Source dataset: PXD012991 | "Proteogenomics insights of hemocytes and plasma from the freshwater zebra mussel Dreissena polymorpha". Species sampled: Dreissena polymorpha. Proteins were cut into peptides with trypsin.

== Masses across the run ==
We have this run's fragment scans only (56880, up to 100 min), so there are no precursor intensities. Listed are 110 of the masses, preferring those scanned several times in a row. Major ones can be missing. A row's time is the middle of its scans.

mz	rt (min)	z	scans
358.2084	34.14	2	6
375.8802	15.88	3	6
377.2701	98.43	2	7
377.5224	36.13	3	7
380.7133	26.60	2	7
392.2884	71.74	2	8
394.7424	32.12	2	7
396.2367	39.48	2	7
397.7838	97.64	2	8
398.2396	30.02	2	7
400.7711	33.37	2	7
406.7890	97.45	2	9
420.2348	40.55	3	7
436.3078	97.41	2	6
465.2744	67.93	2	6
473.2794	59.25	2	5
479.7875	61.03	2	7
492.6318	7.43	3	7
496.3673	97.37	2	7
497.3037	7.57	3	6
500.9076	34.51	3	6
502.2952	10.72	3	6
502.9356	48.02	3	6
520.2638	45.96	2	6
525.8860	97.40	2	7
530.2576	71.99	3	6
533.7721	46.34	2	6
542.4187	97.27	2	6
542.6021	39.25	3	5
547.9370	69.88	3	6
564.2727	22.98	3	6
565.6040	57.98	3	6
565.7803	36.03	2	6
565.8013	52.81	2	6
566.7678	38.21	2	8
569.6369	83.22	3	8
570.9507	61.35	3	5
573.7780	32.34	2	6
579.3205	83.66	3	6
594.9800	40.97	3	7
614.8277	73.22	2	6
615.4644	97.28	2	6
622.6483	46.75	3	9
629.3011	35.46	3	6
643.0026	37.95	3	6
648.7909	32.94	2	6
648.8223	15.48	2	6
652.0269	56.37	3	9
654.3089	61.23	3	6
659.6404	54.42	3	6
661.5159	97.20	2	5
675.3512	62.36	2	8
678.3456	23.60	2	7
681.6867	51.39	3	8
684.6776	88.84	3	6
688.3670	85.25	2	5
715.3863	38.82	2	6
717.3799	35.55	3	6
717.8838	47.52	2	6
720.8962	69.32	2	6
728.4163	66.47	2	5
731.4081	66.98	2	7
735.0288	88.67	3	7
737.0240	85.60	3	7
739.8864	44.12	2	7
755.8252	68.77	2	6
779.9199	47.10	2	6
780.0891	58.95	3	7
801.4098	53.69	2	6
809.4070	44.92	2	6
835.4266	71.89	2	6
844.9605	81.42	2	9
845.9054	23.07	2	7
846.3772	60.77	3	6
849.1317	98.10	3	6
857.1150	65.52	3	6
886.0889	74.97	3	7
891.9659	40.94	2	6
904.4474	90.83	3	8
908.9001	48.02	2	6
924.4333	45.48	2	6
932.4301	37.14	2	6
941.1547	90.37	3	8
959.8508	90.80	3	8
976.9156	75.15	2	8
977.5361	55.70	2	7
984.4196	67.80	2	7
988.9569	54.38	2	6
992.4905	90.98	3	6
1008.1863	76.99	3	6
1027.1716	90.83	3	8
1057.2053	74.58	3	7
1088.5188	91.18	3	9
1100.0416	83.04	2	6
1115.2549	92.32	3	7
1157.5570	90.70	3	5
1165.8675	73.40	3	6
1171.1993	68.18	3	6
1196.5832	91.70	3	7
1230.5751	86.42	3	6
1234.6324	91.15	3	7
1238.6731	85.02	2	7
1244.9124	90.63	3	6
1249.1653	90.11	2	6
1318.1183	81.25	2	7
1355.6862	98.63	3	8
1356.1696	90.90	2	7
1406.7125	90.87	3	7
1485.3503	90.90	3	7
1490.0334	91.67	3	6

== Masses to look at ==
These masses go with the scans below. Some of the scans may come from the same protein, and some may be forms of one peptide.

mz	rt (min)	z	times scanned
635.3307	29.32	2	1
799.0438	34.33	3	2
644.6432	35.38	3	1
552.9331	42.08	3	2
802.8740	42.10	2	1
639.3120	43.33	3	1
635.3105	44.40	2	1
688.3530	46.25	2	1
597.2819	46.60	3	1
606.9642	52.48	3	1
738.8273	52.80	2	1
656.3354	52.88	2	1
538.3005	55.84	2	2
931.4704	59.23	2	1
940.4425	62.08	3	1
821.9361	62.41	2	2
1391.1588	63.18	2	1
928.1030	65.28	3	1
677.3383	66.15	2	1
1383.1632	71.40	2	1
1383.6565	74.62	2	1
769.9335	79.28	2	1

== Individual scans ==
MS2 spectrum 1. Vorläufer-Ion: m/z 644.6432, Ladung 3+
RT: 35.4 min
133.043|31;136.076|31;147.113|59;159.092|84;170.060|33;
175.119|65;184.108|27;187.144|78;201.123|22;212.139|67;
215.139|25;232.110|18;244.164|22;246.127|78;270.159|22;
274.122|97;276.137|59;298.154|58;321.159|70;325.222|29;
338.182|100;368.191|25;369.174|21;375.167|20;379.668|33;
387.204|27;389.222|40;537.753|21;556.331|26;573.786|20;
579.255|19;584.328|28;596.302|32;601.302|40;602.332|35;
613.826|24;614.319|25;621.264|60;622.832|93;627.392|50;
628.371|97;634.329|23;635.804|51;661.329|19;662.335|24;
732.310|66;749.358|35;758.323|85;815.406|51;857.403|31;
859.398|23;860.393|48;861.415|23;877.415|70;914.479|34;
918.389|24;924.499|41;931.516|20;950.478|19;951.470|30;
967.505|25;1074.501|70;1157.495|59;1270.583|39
Fragment matches: 133.043 is imm. C(cam); 147.113 is y1; 201.123 is y2-17; 212.139 is b2-64; 276.137 is b2; 325.222 is b3-64; 379.668 is y6^2; 387.204 is int(IC[Carbamidomethyl]I); 389.222 is b3; 579.255 is y10^2; 621.264 is y5; 635.804 is y11^2; 662.335 is b5; 758.323 is y6; 815.406 is b7-17; 857.403 is y7; 1157.495 is y10; 1270.583 is y11
Possible peptides: {"M[Oxidation]KIC[Carbamidomethyl]ILGDQVHC[Carbamidomethyl]DQAK": "99%"}
From: Ribosomal protein (DPMN_054621, A0A9D4CQ79)

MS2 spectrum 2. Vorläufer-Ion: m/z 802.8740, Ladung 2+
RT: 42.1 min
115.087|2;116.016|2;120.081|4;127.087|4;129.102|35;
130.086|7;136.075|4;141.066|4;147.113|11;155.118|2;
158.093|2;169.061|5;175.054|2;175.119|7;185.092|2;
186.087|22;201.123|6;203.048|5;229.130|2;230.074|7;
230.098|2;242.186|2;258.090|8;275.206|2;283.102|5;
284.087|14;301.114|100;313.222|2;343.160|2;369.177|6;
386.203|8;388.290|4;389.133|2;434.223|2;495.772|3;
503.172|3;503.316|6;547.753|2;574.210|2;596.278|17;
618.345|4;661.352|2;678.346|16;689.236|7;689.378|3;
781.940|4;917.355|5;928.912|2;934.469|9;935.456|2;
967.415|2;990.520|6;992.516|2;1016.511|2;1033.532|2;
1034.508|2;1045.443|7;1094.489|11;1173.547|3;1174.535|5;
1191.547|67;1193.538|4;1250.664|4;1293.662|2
Fragment matches: 129.102 is y1-18; 130.086 is y1-17; 147.113 is y1; 158.093 is a2; 169.061 is b2-17; 186.087 is b2; 242.186 is int(LK); 258.090 is int(PC[Carbamidomethyl]); 275.206 is y2; 283.102 is b3-18; 284.087 is b3-17; 301.114 is b3; 343.160 is int(NDL); 388.290 is y3; 389.133 is int(PC[Carbamidomethyl]M); 503.172 is int(PC[Carbamidomethyl]MN); 503.316 is y4; 547.753 is y9^2; 574.210 is int(PC[Carbamidomethyl]MNA); 596.278 is y10^2; 618.345 is y5; 689.236 is int(PC[Carbamidomethyl]MNAD); 689.378 is y6; 934.469 is y8; 1094.489 is y9; 1173.547 is y10-18; 1174.535 is y10-17; 1191.547 is y10
Possible peptides: {"ANDLPC[Carbamidomethyl]MNADDLKK": "99%"}
From: Ribosomal protein (DPMN_054621, A0A9D4CQ79)

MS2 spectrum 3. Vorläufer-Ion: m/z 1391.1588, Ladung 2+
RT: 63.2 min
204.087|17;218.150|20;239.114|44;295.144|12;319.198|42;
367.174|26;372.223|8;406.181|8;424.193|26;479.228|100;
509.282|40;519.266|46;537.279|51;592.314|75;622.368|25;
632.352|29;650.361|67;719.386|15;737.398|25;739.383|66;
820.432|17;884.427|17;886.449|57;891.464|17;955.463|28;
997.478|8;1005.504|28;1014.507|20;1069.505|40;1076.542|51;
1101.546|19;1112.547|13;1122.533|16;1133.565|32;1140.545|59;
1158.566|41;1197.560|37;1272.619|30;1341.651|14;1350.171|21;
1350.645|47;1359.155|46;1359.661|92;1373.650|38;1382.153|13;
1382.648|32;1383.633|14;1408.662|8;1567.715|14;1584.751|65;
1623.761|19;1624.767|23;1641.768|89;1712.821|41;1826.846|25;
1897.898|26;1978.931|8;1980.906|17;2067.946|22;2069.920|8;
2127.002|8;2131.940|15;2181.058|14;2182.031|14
Fragment matches: 218.150 is y2; 239.114 is b2; 295.144 is int(FF); 319.198 is y3; 367.174 is b4; 406.181 is b5-18; 424.193 is b5; 479.228 is y4; 509.282 is a6; 519.266 is b6-18; 537.279 is b6; 592.314 is y5; 622.368 is a7; 632.352 is b7-18; 650.361 is b7; 719.386 is b8-18; 737.398 is b8; 739.383 is y6; 820.432 is b9-64; 884.427 is b9; 886.449 is y7; 891.464 is b10-64; 955.463 is b10; 997.478 is y8-17; 1005.504 is b11-64; 1014.507 is y8; 1069.505 is b11; 1076.542 is b12-64; 1101.546 is y9; 1112.547 is a12; 1122.533 is b12-18; 1133.565 is b13-64; 1140.545 is b12; 1158.566 is y10; 1197.560 is b13; 1272.619 is y11; 1359.155 is parent-64^2; 1359.661 is parent-64^2 M+1; 1373.650 is y12; 1382.153 is parent-18^2; 1382.648 is parent-17^2; 1408.662 is b15; 1567.715 is y14-17; 1584.751 is y14; 1623.761 is b17; 1624.767 is y15-17; 1641.768 is y15; 1712.821 is y16; 1826.846 is y17; 1897.898 is y18; 1978.931 is b21-64; 2067.946 is y20-64; 2131.940 is y20
Possible peptides: {"HTGAGILSM[Oxidation]ANAGPNTNGSQFFLC[Carbamidomethyl]TAK": "99%"}
From: Peptidyl-prolyl cis-trans isomerase (DPMN_034982, A0A9D4RLG6)

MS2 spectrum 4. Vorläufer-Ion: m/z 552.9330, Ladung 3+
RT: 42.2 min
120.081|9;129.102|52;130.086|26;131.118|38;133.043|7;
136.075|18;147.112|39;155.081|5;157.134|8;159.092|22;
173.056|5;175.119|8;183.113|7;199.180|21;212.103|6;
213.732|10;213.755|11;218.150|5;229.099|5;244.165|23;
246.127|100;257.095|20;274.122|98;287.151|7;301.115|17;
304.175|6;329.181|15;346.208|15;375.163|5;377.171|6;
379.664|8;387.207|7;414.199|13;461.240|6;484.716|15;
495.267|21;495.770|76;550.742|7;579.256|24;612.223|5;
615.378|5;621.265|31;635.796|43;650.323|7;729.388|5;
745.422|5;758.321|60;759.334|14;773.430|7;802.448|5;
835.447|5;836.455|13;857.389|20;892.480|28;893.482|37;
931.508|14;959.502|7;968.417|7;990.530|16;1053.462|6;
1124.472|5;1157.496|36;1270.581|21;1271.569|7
Against scan 1, the neutral mass is about 275.13 Da lighter. Recurring here: that scan's y5, y6, y6^2, y7, y10, y10^2, y11 and y11^2. Shifted by that mass: scan 1's b5 to 387.207 (b3 here).
Fragment matches: 129.102 is y1-18; 130.086 is y1-17; 133.043 is imm. C(cam); 147.112 is y1; 173.056 is int(GD); 218.150 is y2; 246.127 is a2; 274.122 is b2; 301.115 is int(GDQ); 329.181 is y3-17; 346.208 is y3; 379.664 is y6^2; 387.207 is b3; 414.199 is int(LGDQ); 461.240 is y4; 484.716 is y8-17^2; 550.742 is y9^2; 579.256 is y10^2; 621.265 is y5; 635.796 is y11^2; 758.321 is y6; 857.389 is y7; 968.417 is y8-17; 1157.496 is y10; 1270.581 is y11
Possible peptides: {"IC[Carbamidomethyl]ILGDQVHC[Carbamidomethyl]DQAK": "99%"}
From: Ribosomal protein (DPMN_054621, A0A9D4CQ79)

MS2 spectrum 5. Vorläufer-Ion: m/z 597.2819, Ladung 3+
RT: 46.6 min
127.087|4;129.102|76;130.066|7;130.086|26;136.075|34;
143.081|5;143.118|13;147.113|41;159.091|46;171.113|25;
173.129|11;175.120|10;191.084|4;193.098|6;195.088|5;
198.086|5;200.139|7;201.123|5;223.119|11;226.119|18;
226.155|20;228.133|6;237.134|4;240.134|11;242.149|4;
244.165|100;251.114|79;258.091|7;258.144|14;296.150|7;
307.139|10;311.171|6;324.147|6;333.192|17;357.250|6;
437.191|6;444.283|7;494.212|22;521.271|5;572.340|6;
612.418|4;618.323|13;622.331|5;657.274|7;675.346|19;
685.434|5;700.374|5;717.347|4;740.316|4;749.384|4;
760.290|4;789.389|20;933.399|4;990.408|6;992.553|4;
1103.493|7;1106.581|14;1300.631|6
Fragment matches: 129.102 is y1-18; 130.086 is y1-17; 136.075 is imm. Y; 147.113 is y1; 159.091 is imm. W; 223.119 is a2; 251.114 is b2; 296.150 is int(HW-28); 324.147 is int(HW); 333.192 is y2; 437.191 is b3; 494.212 is b4; 521.271 is y4; 618.323 is y5; 657.274 is b5; 675.346 is y6; 740.316 is b6-18; 789.389 is y7
Possible peptides: {"[Acetyl]-AHWGYTDKNGPSTWK": "99%"}
From: Carbonic anhydrase (DPMN_170993, A0A9D4DYE4)
Another precursor seems to contribute: LGSMVGHNSGYIQSLPK (3+), giving 171.113 is b2; 244.165 is y2; 258.144 is b3; 357.250 is y3; 444.283 is y4; 572.340 is y5; 1103.493 is b11; 1106.581 is y10

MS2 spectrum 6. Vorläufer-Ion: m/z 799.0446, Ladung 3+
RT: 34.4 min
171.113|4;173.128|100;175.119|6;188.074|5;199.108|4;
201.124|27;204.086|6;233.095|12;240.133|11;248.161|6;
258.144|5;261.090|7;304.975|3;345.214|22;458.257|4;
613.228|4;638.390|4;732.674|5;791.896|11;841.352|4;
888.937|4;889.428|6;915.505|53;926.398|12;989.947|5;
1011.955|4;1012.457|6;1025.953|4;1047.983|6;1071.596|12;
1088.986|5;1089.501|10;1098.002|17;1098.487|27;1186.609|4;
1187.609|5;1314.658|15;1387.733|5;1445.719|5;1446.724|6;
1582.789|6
Fragment matches: 171.113 is int(PT-28); 173.128 is a2; 199.108 is int(PT); 201.124 is b2; 248.161 is y2; 345.214 is y3; 638.390 is y6; 791.896 is y13^2; 888.937 is y15^2; 1025.953 is b18^2; 1071.596 is y9; 1088.986 is y19-18^2; 1089.501 is y19-17^2; 1098.002 is y19^2; 1186.609 is y10; 1187.609 is y10 M+1; 1445.719 is y12; 1446.724 is y12 M+1; 1582.789 is y13
Possible peptides: {"SLTDSDGHHMQDNYRPPVPTK": "99%"}
From: Carbonic anhydrase (DPMN_170993, A0A9D4DYE4)

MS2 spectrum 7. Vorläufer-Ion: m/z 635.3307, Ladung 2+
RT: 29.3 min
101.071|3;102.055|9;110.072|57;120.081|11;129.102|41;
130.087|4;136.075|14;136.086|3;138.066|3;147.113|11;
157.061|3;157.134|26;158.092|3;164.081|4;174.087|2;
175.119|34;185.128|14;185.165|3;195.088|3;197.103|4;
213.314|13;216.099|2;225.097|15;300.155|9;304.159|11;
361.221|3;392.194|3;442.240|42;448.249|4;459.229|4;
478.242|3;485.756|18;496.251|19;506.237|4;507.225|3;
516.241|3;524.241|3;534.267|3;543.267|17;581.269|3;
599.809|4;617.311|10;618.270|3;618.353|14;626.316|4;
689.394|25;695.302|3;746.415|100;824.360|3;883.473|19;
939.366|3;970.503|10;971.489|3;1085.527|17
Fragment matches: 110.072 is imm. H; 157.134 is a2; 158.092 is y1-17; 175.119 is y1; 185.128 is b2; 195.088 is int(HG); 197.103 is int(SH-28); 225.097 is int(SH); 300.155 is b3; 361.221 is y3; 442.240 is y9^2; 448.249 is y4; 485.756 is y10^2; 496.251 is a5; 506.237 is b5-18; 524.241 is b5; 534.267 is y11-18^2; 543.267 is y11^2; 581.269 is b6; 599.809 is y12^2; 618.353 is y6; 626.316 is parent-18^2; 689.394 is y7; 746.415 is y8; 883.473 is y9; 970.503 is y10; 1085.527 is y11
Possible peptides: {"ALDSHGAGLSSVR": "99%"}
From: 2-amino-3-ketobutyrate coenzyme A ligase, mitochondrial (DPMN_006539, A0A9D4MWQ9)

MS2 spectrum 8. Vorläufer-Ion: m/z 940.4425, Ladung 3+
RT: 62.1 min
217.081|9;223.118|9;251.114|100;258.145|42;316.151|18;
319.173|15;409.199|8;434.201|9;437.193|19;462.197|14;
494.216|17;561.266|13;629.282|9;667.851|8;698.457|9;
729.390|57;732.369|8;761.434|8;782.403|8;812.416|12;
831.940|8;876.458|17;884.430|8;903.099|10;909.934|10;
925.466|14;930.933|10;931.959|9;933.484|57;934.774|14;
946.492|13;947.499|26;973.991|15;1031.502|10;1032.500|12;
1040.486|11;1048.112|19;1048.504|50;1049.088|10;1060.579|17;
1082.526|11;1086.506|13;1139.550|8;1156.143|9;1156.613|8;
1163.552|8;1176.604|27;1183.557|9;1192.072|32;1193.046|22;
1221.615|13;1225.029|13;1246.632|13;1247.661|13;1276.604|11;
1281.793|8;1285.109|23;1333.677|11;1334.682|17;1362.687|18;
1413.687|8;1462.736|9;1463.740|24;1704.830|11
Relative to scan 5, this peptide measures about 1029.48 Da heavier. Shared peaks include scan 5's b2, b3 and b4. Moved by the same mass: that scan's y1 to 1176.604 (y11 here), y2 to 1362.687 (y12 here), y6 to 1704.830 (y16 here).
Fragment matches: 217.081 is int(TD); 223.118 is a2; 251.114 is b2; 319.173 is y3; 409.199 is a3; 437.193 is b3; 494.216 is b4; 729.390 is y7; 732.369 is y13^2; 876.458 is y8; 909.934 is y17^2; 933.484 is y9; 934.774 is parent-17^3; 973.991 is y18^2; 1031.502 is y19^2; 1048.504 is y10; 1163.552 is y21^2; 1176.604 is y11; 1183.557 is y22-17^2; 1192.072 is y22^2; 1276.604 is y23-17^2; 1285.109 is y23^2; 1362.687 is y12; 1463.740 is y13; 1704.830 is y16
Possible peptides: {"[Acetyl]-AHWGYTDKNGPSTWKDGFPIAEGSR": "99%"}
From: Carbonic anhydrase (DPMN_170993, A0A9D4DYE4)

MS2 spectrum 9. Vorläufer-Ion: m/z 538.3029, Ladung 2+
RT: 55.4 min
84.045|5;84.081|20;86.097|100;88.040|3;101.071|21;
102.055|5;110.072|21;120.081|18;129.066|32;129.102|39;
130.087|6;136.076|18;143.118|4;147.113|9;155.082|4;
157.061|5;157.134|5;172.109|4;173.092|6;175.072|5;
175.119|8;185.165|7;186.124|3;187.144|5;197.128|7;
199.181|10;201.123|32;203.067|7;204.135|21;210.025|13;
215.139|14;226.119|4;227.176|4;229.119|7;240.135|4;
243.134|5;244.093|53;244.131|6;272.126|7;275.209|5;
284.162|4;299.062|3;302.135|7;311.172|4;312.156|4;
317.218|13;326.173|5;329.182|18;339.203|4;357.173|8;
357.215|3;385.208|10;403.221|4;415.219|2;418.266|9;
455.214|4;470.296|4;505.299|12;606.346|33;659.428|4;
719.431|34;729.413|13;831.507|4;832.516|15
Fragment matches: 84.081 is imm. K-17; 86.097 is imm. L/I; 88.040 is imm. D; 101.071 is a2; 129.066 is b2; 129.102 is y1-18; 130.087 is y1-17; 147.113 is y1; 186.124 is y2-18; 187.144 is int(IT-28); 197.128 is int(IT-18); 199.181 is int(II-28); 201.123 is int(DI-28); 204.135 is y2; 215.139 is int(IT); 227.176 is int(II); 229.119 is int(DI); 244.093 is b3; 317.218 is y3; 329.182 is a4; 357.173 is b4; 403.221 is int(ITST); 418.266 is y4; 505.299 is y5; 606.346 is y6; 719.431 is y7; 832.516 is y8
Possible peptides: {"GADIITSTLGK": "99%"}
From: 2-amino-3-ketobutyrate coenzyme A ligase, mitochondrial (DPMN_006539, A0A9D4MWQ9)

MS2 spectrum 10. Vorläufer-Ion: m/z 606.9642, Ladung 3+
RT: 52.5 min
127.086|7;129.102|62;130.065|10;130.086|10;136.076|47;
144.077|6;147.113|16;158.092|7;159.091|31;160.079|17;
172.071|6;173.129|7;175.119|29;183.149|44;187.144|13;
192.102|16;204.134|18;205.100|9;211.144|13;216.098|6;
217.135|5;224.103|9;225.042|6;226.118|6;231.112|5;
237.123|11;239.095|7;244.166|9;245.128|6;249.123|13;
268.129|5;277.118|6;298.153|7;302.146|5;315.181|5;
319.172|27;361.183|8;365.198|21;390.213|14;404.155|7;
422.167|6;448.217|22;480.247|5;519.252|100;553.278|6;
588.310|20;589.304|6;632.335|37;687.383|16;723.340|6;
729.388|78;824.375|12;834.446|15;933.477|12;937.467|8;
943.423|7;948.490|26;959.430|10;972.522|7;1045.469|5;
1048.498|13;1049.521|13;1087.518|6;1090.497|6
Relative to scan 8, the neutral mass is about 1000.43 Da lighter. The peaks in common include that scan's y3, y7, y9 and y10.
Fragment matches: 144.077 is a2; 158.092 is y1-17; 159.091 is imm. W; 172.071 is b2; 175.119 is y1; 183.149 is int(PI-28); 211.144 is int(PI); 216.098 is y4-17^2; 217.135 is int(FP-28); 245.128 is int(FP); 302.146 is y3-17; 315.181 is int(WK); 319.172 is y3; 365.198 is y7^2; 448.217 is y4; 519.252 is y5; 632.335 is y6; 729.388 is y7; 933.477 is y9; 943.423 is b9; 1048.498 is y10; 1090.497 is b10
Possible peptides: {"NGPSTWKDGFPIAEGSR": "99%"}
From: Carbonic anhydrase (DPMN_170993, A0A9D4DYE4)
Another precursor seems to contribute: MTSNDWKNEYYWGK (3+), giving 147.113 is y1; 204.134 is y2; 390.213 is y3; 553.278 is y4; 959.430 is y7; 1087.518 is y8

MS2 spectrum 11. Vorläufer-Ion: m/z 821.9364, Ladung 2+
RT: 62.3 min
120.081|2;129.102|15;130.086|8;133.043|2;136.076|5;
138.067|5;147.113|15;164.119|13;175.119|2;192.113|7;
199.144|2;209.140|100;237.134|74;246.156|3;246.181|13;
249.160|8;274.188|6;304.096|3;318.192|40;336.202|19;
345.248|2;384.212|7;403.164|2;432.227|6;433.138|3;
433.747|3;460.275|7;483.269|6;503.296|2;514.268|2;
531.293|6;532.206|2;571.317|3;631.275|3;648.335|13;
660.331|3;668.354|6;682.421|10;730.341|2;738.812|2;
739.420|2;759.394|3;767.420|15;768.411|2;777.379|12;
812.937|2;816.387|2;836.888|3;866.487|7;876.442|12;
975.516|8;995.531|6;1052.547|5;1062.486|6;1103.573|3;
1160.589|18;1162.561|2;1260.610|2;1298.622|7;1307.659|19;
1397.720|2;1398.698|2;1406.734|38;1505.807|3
Fragment matches: 120.081 is imm. F; 129.102 is y1-18; 130.086 is y1-17; 147.113 is y1; 199.144 is int(VV); 209.140 is a2; 237.134 is b2; 246.181 is y2; 304.096 is int(GMD); 318.192 is b3-18; 336.202 is b3; 345.248 is y3; 384.212 is b7^2; 403.164 is int(GMDV); 433.138 is int(EGMD); 433.747 is b8^2; 460.275 is y4; 483.269 is b4; 648.335 is y6; 668.354 is b6; 739.420 is a7; 767.420 is b7; 777.379 is y7; 812.937 is parent-18^2; 866.487 is b8; 876.442 is y8; 975.516 is y9; 995.531 is b9; 1052.547 is b10; 1103.573 is y10; 1160.589 is y11; 1298.622 is b12; 1307.659 is y12; 1406.734 is y13; 1505.807 is y14
Possible peptides: {"HVVFGQVVEGMDVVK": "99%"}
From: Peptidyl-prolyl cis-trans isomerase (DPMN_034982, A0A9D4RLG6)

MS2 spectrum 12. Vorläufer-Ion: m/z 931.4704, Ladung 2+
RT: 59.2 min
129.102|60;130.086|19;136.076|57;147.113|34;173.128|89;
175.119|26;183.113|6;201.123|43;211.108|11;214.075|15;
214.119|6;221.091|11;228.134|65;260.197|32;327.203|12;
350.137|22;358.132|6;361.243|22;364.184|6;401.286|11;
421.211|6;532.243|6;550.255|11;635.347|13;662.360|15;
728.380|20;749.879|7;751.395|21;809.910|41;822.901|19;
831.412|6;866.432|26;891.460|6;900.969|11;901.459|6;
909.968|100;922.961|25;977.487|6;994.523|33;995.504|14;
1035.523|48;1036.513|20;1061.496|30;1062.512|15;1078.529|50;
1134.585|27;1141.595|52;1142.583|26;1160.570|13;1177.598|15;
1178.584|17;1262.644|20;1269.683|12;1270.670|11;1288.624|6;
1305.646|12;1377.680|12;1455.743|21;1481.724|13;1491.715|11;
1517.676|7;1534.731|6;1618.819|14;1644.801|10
Fragment matches: 129.102 is y1-18; 130.086 is y1-17; 136.076 is imm. Y; 147.113 is y1; 173.128 is a2; 183.113 is b2-18; 201.123 is b2; 260.197 is y2; 350.137 is int(YGE); 361.243 is y3; 364.184 is b3; 421.211 is b4; 532.243 is b5-18; 550.255 is b5; 749.879 is y12^2; 751.395 is y6; 822.901 is y13-17^2; 831.412 is y13^2; 866.432 is y7; 922.961 is parent-17^2; 977.487 is y8-17; 994.523 is y8; 1141.595 is y9; 1481.724 is y12-17; 1644.801 is y13-17
Possible peptides: {"SIYGEK[Carbamyl]FKDENFTLK": "75%"}
From: Peptidyl-prolyl cis-trans isomerase (DPMN_034982, A0A9D4RLG6), if the peptide is right

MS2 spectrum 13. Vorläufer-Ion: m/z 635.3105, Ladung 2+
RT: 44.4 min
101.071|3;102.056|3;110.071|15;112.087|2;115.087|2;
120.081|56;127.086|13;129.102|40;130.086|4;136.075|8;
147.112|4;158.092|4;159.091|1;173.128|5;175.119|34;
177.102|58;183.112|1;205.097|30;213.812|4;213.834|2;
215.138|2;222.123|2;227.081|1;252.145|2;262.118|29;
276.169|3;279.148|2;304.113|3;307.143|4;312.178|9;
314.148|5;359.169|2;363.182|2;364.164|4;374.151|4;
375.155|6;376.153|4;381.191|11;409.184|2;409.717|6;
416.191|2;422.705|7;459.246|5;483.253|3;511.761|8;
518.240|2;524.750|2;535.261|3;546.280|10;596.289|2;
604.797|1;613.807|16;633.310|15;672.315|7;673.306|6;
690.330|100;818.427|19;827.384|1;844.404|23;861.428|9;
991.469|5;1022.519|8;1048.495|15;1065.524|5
Fragment matches: 110.071 is imm. H; 112.087 is imm. R-17; 120.081 is imm. F; 158.092 is y1-17; 175.119 is y1; 177.102 is a2; 205.097 is b2; 262.118 is b3; 312.178 is y2; 381.191 is a4; 409.184 is b4; 422.705 is y7-17^2; 459.246 is y3; 524.750 is y9-17^2; 546.280 is y4; 633.310 is y5; 672.315 is y6-18; 673.306 is y6-17; 690.330 is y6; 844.404 is y7-17; 861.428 is y7; 991.469 is y8-17; 1048.495 is y9-17; 1065.524 is y9
Possible peptides: {"GFGFK[Carbamyl]GSSFHR": "85%"}
From: Peptidyl-prolyl cis-trans isomerase (DPMN_034982, A0A9D4RLG6)

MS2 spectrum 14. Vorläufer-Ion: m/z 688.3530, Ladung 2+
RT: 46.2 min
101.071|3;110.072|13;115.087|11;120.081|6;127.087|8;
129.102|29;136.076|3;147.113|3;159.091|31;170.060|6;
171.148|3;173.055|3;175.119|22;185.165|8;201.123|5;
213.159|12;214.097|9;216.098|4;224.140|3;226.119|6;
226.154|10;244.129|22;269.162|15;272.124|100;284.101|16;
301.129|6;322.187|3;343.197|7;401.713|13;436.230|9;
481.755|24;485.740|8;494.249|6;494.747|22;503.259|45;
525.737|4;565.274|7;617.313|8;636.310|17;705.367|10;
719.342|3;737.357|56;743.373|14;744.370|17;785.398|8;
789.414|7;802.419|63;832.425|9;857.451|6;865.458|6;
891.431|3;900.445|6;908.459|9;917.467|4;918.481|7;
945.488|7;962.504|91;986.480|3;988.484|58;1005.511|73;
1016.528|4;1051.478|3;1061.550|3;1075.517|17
Fragment matches: 120.081 is imm. F; 173.055 is b2; 175.119 is y1; 244.129 is a3; 269.162 is int(PK[Carbamyl]); 272.124 is b3; 322.187 is y2; 436.230 is y3; 494.249 is y8-18^2; 494.747 is y8-17^2; 503.259 is y8^2; 565.274 is y4; 636.310 is y5; 719.342 is y6-18; 737.357 is y6; 891.431 is y7-17; 908.459 is y7; 988.484 is y8-17; 1005.511 is y8
Possible peptides: {"GDVVPK[Carbamyl]TAENFR": "90%"}
From: Peptidyl-prolyl cis-trans isomerase (DPMN_034982, A0A9D4RLG6)

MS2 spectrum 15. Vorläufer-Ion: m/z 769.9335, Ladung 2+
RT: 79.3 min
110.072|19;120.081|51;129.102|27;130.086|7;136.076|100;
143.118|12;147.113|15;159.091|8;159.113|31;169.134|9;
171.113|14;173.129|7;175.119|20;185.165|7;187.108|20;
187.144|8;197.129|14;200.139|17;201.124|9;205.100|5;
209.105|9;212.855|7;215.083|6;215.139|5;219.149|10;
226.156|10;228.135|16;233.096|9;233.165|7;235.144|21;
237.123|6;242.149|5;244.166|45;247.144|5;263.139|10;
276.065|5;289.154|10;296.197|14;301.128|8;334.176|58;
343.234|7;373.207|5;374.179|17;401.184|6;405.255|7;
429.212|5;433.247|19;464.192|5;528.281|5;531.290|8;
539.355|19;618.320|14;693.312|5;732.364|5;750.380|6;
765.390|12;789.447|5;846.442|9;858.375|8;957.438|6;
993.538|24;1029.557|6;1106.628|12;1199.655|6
Fragment matches: 120.081 is imm. F; 129.102 is y1-18; 130.086 is y1-17; 136.076 is imm. Y; 143.118 is a2; 147.113 is y1; 169.134 is int(PV-28); 171.113 is b2; 197.129 is int(PV); 226.156 is y2-18; 235.144 is int(YV-28); 244.166 is y2; 263.139 is int(YV); 296.197 is int(PVV); 334.176 is b3; 343.234 is y3; 433.247 is b4; 539.355 is y5; 789.447 is y7; 993.538 is y9; 1106.628 is y10
Possible peptides: {"GIYVIGFSYPVVPK": "99%"}
From: 2-amino-3-ketobutyrate coenzyme A ligase, mitochondrial (DPMN_006539, A0A9D4MWQ9)

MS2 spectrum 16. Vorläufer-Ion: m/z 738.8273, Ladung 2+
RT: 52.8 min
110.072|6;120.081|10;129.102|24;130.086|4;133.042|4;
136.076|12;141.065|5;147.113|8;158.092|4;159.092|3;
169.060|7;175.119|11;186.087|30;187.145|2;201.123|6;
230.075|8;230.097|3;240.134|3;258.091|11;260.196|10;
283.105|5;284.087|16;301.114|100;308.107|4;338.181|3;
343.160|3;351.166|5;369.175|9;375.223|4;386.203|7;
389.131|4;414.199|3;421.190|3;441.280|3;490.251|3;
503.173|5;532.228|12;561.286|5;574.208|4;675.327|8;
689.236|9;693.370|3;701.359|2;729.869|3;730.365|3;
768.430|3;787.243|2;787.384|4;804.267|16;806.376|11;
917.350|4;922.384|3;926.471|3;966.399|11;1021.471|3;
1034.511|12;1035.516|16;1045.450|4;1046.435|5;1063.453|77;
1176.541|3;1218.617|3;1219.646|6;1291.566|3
Relative to scan 2, the neutral mass is about 128.09 Da lighter. Shared peaks include scan 2's b2, b3 and y1. Shifted by that mass: scan 2's y3 to 260.196 (y2 here), y4 to 375.223 (y3 here), y5 to 490.251 (y4 here), y6 to 561.286 (y5 here), y8 to 806.376 (y7 here).
Fragment matches: 129.102 is y1-18; 130.086 is y1-17; 133.042 is imm. C(cam); 147.113 is y1; 158.092 is a2; 169.060 is b2-17; 186.087 is b2; 230.075 is int(ND); 230.097 is int(PC[Carbamidomethyl]-28); 258.091 is int(PC[Carbamidomethyl]); 260.196 is y2; 283.105 is b3-18; 284.087 is b3-17; 301.114 is b3; 343.160 is int(NDL); 375.223 is y3; 386.203 is a4; 389.131 is int(PC[Carbamidomethyl]M); 414.199 is b4; 490.251 is y4; 503.173 is int(PC[Carbamidomethyl]MN); 532.228 is y9^2; 561.286 is y5; 574.208 is int(PC[Carbamidomethyl]MNA); 675.327 is y6; 689.236 is int(PC[Carbamidomethyl]MNAD); 806.376 is y7; 966.399 is y8; 1045.450 is y9-18; 1046.435 is y9-17; 1063.453 is y9; 1176.541 is y10; 1291.566 is y11
Possible peptides: {"ANDLPC[Carbamidomethyl]MNADDLK": "99%"}
From: Ribosomal protein (DPMN_054621, A0A9D4CQ79)

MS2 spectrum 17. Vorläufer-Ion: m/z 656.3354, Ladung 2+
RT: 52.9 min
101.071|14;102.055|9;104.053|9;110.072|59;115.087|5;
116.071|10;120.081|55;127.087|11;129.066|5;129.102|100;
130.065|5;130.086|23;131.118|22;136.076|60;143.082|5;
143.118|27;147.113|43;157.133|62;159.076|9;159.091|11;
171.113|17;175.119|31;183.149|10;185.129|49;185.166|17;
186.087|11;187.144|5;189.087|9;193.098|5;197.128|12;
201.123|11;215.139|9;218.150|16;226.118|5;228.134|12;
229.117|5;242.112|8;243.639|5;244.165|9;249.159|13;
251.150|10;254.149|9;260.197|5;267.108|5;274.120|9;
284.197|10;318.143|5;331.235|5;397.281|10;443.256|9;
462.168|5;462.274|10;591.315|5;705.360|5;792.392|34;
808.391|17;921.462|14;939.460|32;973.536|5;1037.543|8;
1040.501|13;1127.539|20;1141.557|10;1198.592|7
Fragment matches: 102.055 is imm. E; 104.053 is imm. M; 120.081 is imm. F; 129.102 is y1-18; 130.086 is y1-17; 147.113 is y1; 157.133 is a2; 159.076 is int(AS); 185.129 is b2; 189.087 is int(ST); 201.123 is y2-17; 218.150 is y2; 244.165 is a3; 254.149 is b3-18; 331.235 is y3; 462.168 is int(SNEM); 462.274 is y4; 591.315 is y5; 705.360 is y6; 792.392 is y7; 939.460 is y8; 1040.501 is y9; 1127.539 is y10
Possible peptides: {"LASTFSNEMLAK": "99%"}
From: 2-amino-3-ketobutyrate coenzyme A ligase, mitochondrial (DPMN_006539, A0A9D4MWQ9)

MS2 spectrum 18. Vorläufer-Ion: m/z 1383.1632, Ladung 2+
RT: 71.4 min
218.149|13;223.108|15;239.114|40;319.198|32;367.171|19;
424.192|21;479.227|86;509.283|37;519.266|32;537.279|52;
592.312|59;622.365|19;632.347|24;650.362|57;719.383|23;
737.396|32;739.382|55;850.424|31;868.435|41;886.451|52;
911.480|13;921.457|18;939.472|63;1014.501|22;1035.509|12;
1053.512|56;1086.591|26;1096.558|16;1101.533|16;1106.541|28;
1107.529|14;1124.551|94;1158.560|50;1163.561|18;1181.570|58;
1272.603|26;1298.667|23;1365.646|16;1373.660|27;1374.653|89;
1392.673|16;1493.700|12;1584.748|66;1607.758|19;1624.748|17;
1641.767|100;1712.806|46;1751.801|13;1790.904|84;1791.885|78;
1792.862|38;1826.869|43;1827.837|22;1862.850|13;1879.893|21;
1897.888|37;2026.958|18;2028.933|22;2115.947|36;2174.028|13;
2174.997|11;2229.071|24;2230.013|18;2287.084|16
Relative to scan 3, the neutral mass is about 15.99 Da lighter. The peaks in common include scan 3's y10, y11, y12, y14, y15, y16, y17 and y18. Moved by the same mass: that scan's b9 to 868.435, b10 to 939.472, b11 to 1053.512, b12 to 1124.551, b13 to 1181.570.
Fragment matches: 218.149 is y2; 239.114 is b2; 319.198 is y3; 367.171 is b4; 424.192 is b5; 479.227 is y4; 509.283 is a6; 519.266 is b6-18; 537.279 is b6; 592.312 is y5; 622.365 is a7; 632.347 is b7-18; 650.362 is b7; 719.383 is b8-18; 737.396 is b8; 739.382 is y6; 850.424 is b9-18; 868.435 is b9; 886.451 is y7; 911.480 is a10; 921.457 is b10-18; 939.472 is b10; 1014.501 is y8; 1035.509 is b11-18; 1053.512 is b11; 1096.558 is a12; 1101.533 is y9; 1106.541 is b12-18; 1107.529 is b12-17; 1124.551 is b12; 1158.560 is y10; 1163.561 is b13-18; 1181.570 is b13; 1272.603 is y11; 1373.660 is y12; 1374.653 is parent-17^2; 1392.673 is b15; 1493.700 is b16; 1584.748 is y14; 1607.758 is b17; 1624.748 is y15-17; 1641.767 is y15; 1712.806 is y16; 1751.801 is b19; 1826.869 is y17; 1862.850 is b20-17; 1879.893 is b20; 1897.888 is y18; 2026.958 is b21; 2028.933 is y19; 2115.947 is y20; 2174.028 is b22; 2229.071 is y21; 2287.084 is b23
Possible peptides: {"HTGAGILSMANAGPNTNGSQFFLC[Carbamidomethyl]TAK": "99%"}
From: Peptidyl-prolyl cis-trans isomerase (DPMN_034982, A0A9D4RLG6)

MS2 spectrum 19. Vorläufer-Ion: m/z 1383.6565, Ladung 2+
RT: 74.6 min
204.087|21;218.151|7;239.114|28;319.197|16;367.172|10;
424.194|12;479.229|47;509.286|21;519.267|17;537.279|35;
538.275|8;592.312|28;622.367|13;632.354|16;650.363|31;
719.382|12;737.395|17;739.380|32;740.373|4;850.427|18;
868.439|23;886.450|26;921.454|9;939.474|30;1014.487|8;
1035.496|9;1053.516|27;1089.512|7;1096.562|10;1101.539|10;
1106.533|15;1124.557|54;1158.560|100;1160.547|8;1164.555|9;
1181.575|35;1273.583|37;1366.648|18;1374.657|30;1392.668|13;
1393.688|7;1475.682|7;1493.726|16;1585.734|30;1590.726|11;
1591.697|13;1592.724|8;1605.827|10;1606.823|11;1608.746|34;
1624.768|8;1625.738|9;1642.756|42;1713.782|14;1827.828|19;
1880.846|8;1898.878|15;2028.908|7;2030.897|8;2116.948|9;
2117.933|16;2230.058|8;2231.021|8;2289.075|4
Relative to scan 18, the neutral mass is about 0.99 Da heavier. Recurring here: scan 18's y2, y3, y4, y5, y6, y7, y9 and y10. Shifted by that mass: that scan's b17 to 1608.746, b20 to 1880.846, y11 to 1273.583, y14 to 1585.734, y15 to 1642.756.
Fragment matches: 218.151 is y2; 239.114 is b2; 319.197 is y3; 367.172 is b4; 424.194 is b5; 479.229 is y4; 509.286 is a6; 519.267 is b6-18; 537.279 is b6; 592.312 is y5; 622.367 is a7; 632.354 is b7-18; 650.363 is b7; 719.382 is b8-18; 737.395 is b8; 739.380 is y6; 850.427 is b9-18; 868.439 is b9; 886.450 is y7; 921.454 is b10-18; 939.474 is b10; 1035.496 is b11-18; 1053.516 is b11; 1096.562 is a12; 1101.539 is y9; 1106.533 is b12-18; 1124.557 is b12; 1158.560 is y10; 1164.555 is b13-17; 1181.575 is b13; 1273.583 is y11; 1392.668 is b15; 1493.726 is b16; 1585.734 is y14; 1590.726 is b17-18; 1608.746 is b17; 1625.738 is y15-17; 1642.756 is y15; 1713.782 is y16; 1827.828 is y17; 1880.846 is b20; 1898.878 is y18; 2116.948 is y20
Possible peptides: {"HTGAGILSMANAGPNTN[Deamidated]GSQFFLC[Carbamidomethyl]TAK": "99%"}
From: Peptidyl-prolyl cis-trans isomerase (DPMN_034982, A0A9D4RLG6)

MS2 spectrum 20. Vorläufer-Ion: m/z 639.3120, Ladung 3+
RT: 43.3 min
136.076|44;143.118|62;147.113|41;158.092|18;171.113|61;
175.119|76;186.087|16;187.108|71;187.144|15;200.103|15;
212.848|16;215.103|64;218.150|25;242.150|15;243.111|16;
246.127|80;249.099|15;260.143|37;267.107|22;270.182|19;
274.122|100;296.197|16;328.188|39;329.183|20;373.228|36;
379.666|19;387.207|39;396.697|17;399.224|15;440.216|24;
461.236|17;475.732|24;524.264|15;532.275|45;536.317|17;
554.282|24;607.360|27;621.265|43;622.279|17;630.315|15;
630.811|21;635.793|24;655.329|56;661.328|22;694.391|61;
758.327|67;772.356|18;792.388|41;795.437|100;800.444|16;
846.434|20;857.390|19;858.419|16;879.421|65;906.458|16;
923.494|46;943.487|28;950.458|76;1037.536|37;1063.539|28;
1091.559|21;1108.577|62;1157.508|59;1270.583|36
Relative to scan 1, the neutral mass is about 15.99 Da lighter. Shared peaks include that scan's y1, y5, y6, y6^2, y7, y10, y11 and y11^2. Moved by the same mass: that scan's b2 to 260.143, b3 to 373.228.
Fragment matches: 147.113 is y1; 218.150 is y2; 260.143 is b2; 329.183 is y3-17; 373.228 is b3; 379.666 is y6^2; 387.207 is int(IC[Carbamidomethyl]I); 399.224 is int(ILGD); 461.236 is y4; 621.265 is y5; 635.793 is y11^2; 758.327 is y6; 772.356 is y13^2; 857.390 is y7; 1157.508 is y10; 1270.583 is y11
Possible peptides: {"MKIC[Carbamidomethyl]ILGDQVHC[Carbamidomethyl]DQAK": "99%"}
From: Ribosomal protein (DPMN_054621, A0A9D4CQ79)

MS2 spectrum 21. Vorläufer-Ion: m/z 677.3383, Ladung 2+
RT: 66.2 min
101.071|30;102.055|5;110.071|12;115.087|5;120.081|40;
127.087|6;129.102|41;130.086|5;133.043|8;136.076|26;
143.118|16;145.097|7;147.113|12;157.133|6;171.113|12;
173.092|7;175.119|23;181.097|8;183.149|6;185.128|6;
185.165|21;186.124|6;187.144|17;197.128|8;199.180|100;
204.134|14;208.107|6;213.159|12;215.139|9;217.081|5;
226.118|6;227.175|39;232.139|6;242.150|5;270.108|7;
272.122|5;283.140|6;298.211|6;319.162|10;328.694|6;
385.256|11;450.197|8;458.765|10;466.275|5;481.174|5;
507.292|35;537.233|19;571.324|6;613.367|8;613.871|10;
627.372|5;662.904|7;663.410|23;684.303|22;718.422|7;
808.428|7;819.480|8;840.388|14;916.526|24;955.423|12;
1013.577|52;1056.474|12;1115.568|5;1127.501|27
Fragment matches: 120.081 is imm. F; 129.102 is y1-18; 130.086 is y1-17; 147.113 is y1; 186.124 is y2-18; 199.180 is a2; 204.134 is y2; 227.175 is b2; 272.122 is int(DGV); 298.211 is b3; 319.162 is y3; 450.197 is y4; 481.174 is int(FSMD); 537.233 is y5; 684.303 is y6; 840.388 is y8; 955.423 is y9; 1056.474 is y10; 1127.501 is y11
Possible peptides: {"LIATDGVFSMDGK": "99%"}
From: 2-amino-3-ketobutyrate coenzyme A ligase, mitochondrial (DPMN_006539, A0A9D4MWQ9)

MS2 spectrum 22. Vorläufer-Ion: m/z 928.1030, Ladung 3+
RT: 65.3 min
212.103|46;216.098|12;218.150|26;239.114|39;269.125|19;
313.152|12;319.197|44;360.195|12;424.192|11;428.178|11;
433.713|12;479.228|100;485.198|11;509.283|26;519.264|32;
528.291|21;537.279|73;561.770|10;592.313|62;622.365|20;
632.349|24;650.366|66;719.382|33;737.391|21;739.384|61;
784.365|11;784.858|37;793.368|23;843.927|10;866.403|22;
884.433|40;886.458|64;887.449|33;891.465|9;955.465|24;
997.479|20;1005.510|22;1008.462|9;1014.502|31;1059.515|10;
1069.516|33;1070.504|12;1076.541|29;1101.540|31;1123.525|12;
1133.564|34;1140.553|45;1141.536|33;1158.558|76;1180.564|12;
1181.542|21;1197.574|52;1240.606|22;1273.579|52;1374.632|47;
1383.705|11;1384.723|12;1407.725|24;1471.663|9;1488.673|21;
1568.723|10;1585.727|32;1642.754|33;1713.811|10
Compared with scan 3, this peptide measures about 0.98 Da heavier. Shared peaks include that scan's y3, y4, y5, y6, y7, y8, y9 and y10. Moved by the same mass: that scan's y11 to 1273.579, y12 to 1374.632, y14 to 1585.727, y15 to 1642.754, y16 to 1713.811.
Fragment matches: 212.103 is int(PN); 216.098 is int(NT); 218.150 is y2; 239.114 is b2; 269.125 is int(GPN); 313.152 is int(PNT); 319.197 is y3; 360.195 is b8-18^2; 424.192 is b5; 428.178 is int(PNTN[Deamidated]); 433.713 is b9-18^2; 479.228 is y4; 485.198 is int(PNTN[Deamidated]G); 509.283 is a6; 519.264 is b6-18; 537.279 is b6; 561.770 is b12-18^2; 592.313 is y5; 622.365 is a7; 632.349 is b7-18; 650.366 is b7; 719.382 is b8-18; 737.391 is b8; 739.384 is y6; 784.365 is y14-18^2; 784.858 is y14-17^2; 793.368 is y14^2; 866.403 is b9-18; 884.433 is b9; 886.458 is y7; 891.465 is b10-64; 955.465 is b10; 997.479 is y8-17; 1005.510 is b11-64; 1014.502 is y8; 1069.516 is b11; 1076.541 is b12-64; 1101.540 is y9; 1123.525 is y21^2; 1133.564 is b13-64; 1140.553 is b12; 1141.536 is y10-17; 1158.558 is y10; 1180.564 is b13-17; 1197.574 is b13; 1273.579 is y11; 1374.632 is y12; 1471.663 is y13-17; 1488.673 is y13; 1568.723 is y14-17; 1585.727 is y14; 1642.754 is y15; 1713.811 is y16
Possible peptides: {"HTGAGILSM[Oxidation]ANAGPNTN[Deamidated]GSQFFLC[Carbamidomethyl]TAK": "98%"}
From: Peptidyl-prolyl cis-trans isomerase (DPMN_034982, A0A9D4RLG6)

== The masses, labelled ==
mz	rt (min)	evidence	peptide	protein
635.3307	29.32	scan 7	ALDSHGAGLSSVR	2-amino-3-ketobutyrate coenzyme A ligase, mitochondrial (A0A9D4MWQ9)
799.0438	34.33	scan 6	SLTDSDGHHMQDNYRPPVPTK	Carbonic anhydrase (A0A9D4DYE4)
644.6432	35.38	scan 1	M[Oxidation]KIC[Carbamidomethyl]ILGDQVHC[Carbamidomethyl]DQAK	Ribosomal protein (A0A9D4CQ79)
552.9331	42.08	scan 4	IC[Carbamidomethyl]ILGDQVHC[Carbamidomethyl]DQAK	Ribosomal protein (A0A9D4CQ79)
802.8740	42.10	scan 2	ANDLPC[Carbamidomethyl]MNADDLKK	Ribosomal protein (A0A9D4CQ79)
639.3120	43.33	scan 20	MKIC[Carbamidomethyl]ILGDQVHC[Carbamidomethyl]DQAK	Ribosomal protein (A0A9D4CQ79)
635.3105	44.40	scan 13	GFGFK[Carbamyl]GSSFHR	Peptidyl-prolyl cis-trans isomerase (A0A9D4RLG6)
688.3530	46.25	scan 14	GDVVPK[Carbamyl]TAENFR	Peptidyl-prolyl cis-trans isomerase (A0A9D4RLG6)
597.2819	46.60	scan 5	[Acetyl]-AHWGYTDKNGPSTWK	Carbonic anhydrase (A0A9D4DYE4)
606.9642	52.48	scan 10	NGPSTWKDGFPIAEGSR	Carbonic anhydrase (A0A9D4DYE4)
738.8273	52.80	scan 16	ANDLPC[Carbamidomethyl]MNADDLK	Ribosomal protein (A0A9D4CQ79)
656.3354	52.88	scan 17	LASTFSNEMLAK	2-amino-3-ketobutyrate coenzyme A ligase, mitochondrial (A0A9D4MWQ9)
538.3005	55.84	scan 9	GADIITSTLGK	2-amino-3-ketobutyrate coenzyme A ligase, mitochondrial (A0A9D4MWQ9)
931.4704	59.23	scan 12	SIYGEK[Carbamyl]FKDENFTLK (uncertain)	Peptidyl-prolyl cis-trans isomerase (A0A9D4RLG6), if the peptide is right
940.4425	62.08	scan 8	[Acetyl]-AHWGYTDKNGPSTWKDGFPIAEGSR	Carbonic anhydrase (A0A9D4DYE4)
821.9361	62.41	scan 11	HVVFGQVVEGMDVVK	Peptidyl-prolyl cis-trans isomerase (A0A9D4RLG6)
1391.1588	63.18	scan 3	HTGAGILSM[Oxidation]ANAGPNTNGSQFFLC[Carbamidomethyl]TAK	Peptidyl-prolyl cis-trans isomerase (A0A9D4RLG6)
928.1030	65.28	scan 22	HTGAGILSM[Oxidation]ANAGPNTN[Deamidated]GSQFFLC[Carbamidomethyl]TAK	Peptidyl-prolyl cis-trans isomerase (A0A9D4RLG6)
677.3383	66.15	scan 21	LIATDGVFSMDGK	2-amino-3-ketobutyrate coenzyme A ligase, mitochondrial (A0A9D4MWQ9)
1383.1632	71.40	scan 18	HTGAGILSMANAGPNTNGSQFFLC[Carbamidomethyl]TAK	Peptidyl-prolyl cis-trans isomerase (A0A9D4RLG6)
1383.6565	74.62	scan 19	HTGAGILSMANAGPNTN[Deamidated]GSQFFLC[Carbamidomethyl]TAK	Peptidyl-prolyl cis-trans isomerase (A0A9D4RLG6)
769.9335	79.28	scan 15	GIYVIGFSYPVVPK	2-amino-3-ketobutyrate coenzyme A ligase, mitochondrial (A0A9D4MWQ9)

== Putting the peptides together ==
- Scans 1, 2, 4, 16 and 20: 4 peptides of Ribosomal protein (DPMN_054621, A0A9D4CQ79). These scans cover residues 58-87 of its 212 residues.
- Scans 3, 11, 13, 14, 18, 19 and 22: 4 peptides of Peptidyl-prolyl cis-trans isomerase (DPMN_034982, A0A9D4RLG6). These scans cover residues 26-37, 45-55, 92-118 and 126-140 of its 164 residues. Scan 12 may belong here too.
- Scans 5, 6, 8 and 10: 4 peptides of Carbonic anhydrase (DPMN_170993, A0A9D4DYE4). These scans cover residues 2-26 and 229-249 of its 258 residues.
- Scans 7, 9, 15, 17 and 21: 5 peptides of 2-amino-3-ketobutyrate coenzyme A ligase, mitochondrial (DPMN_006539, A0A9D4MWQ9). These scans cover residues 96-108, 203-215, 263-273 and 367-392 of its 428 residues.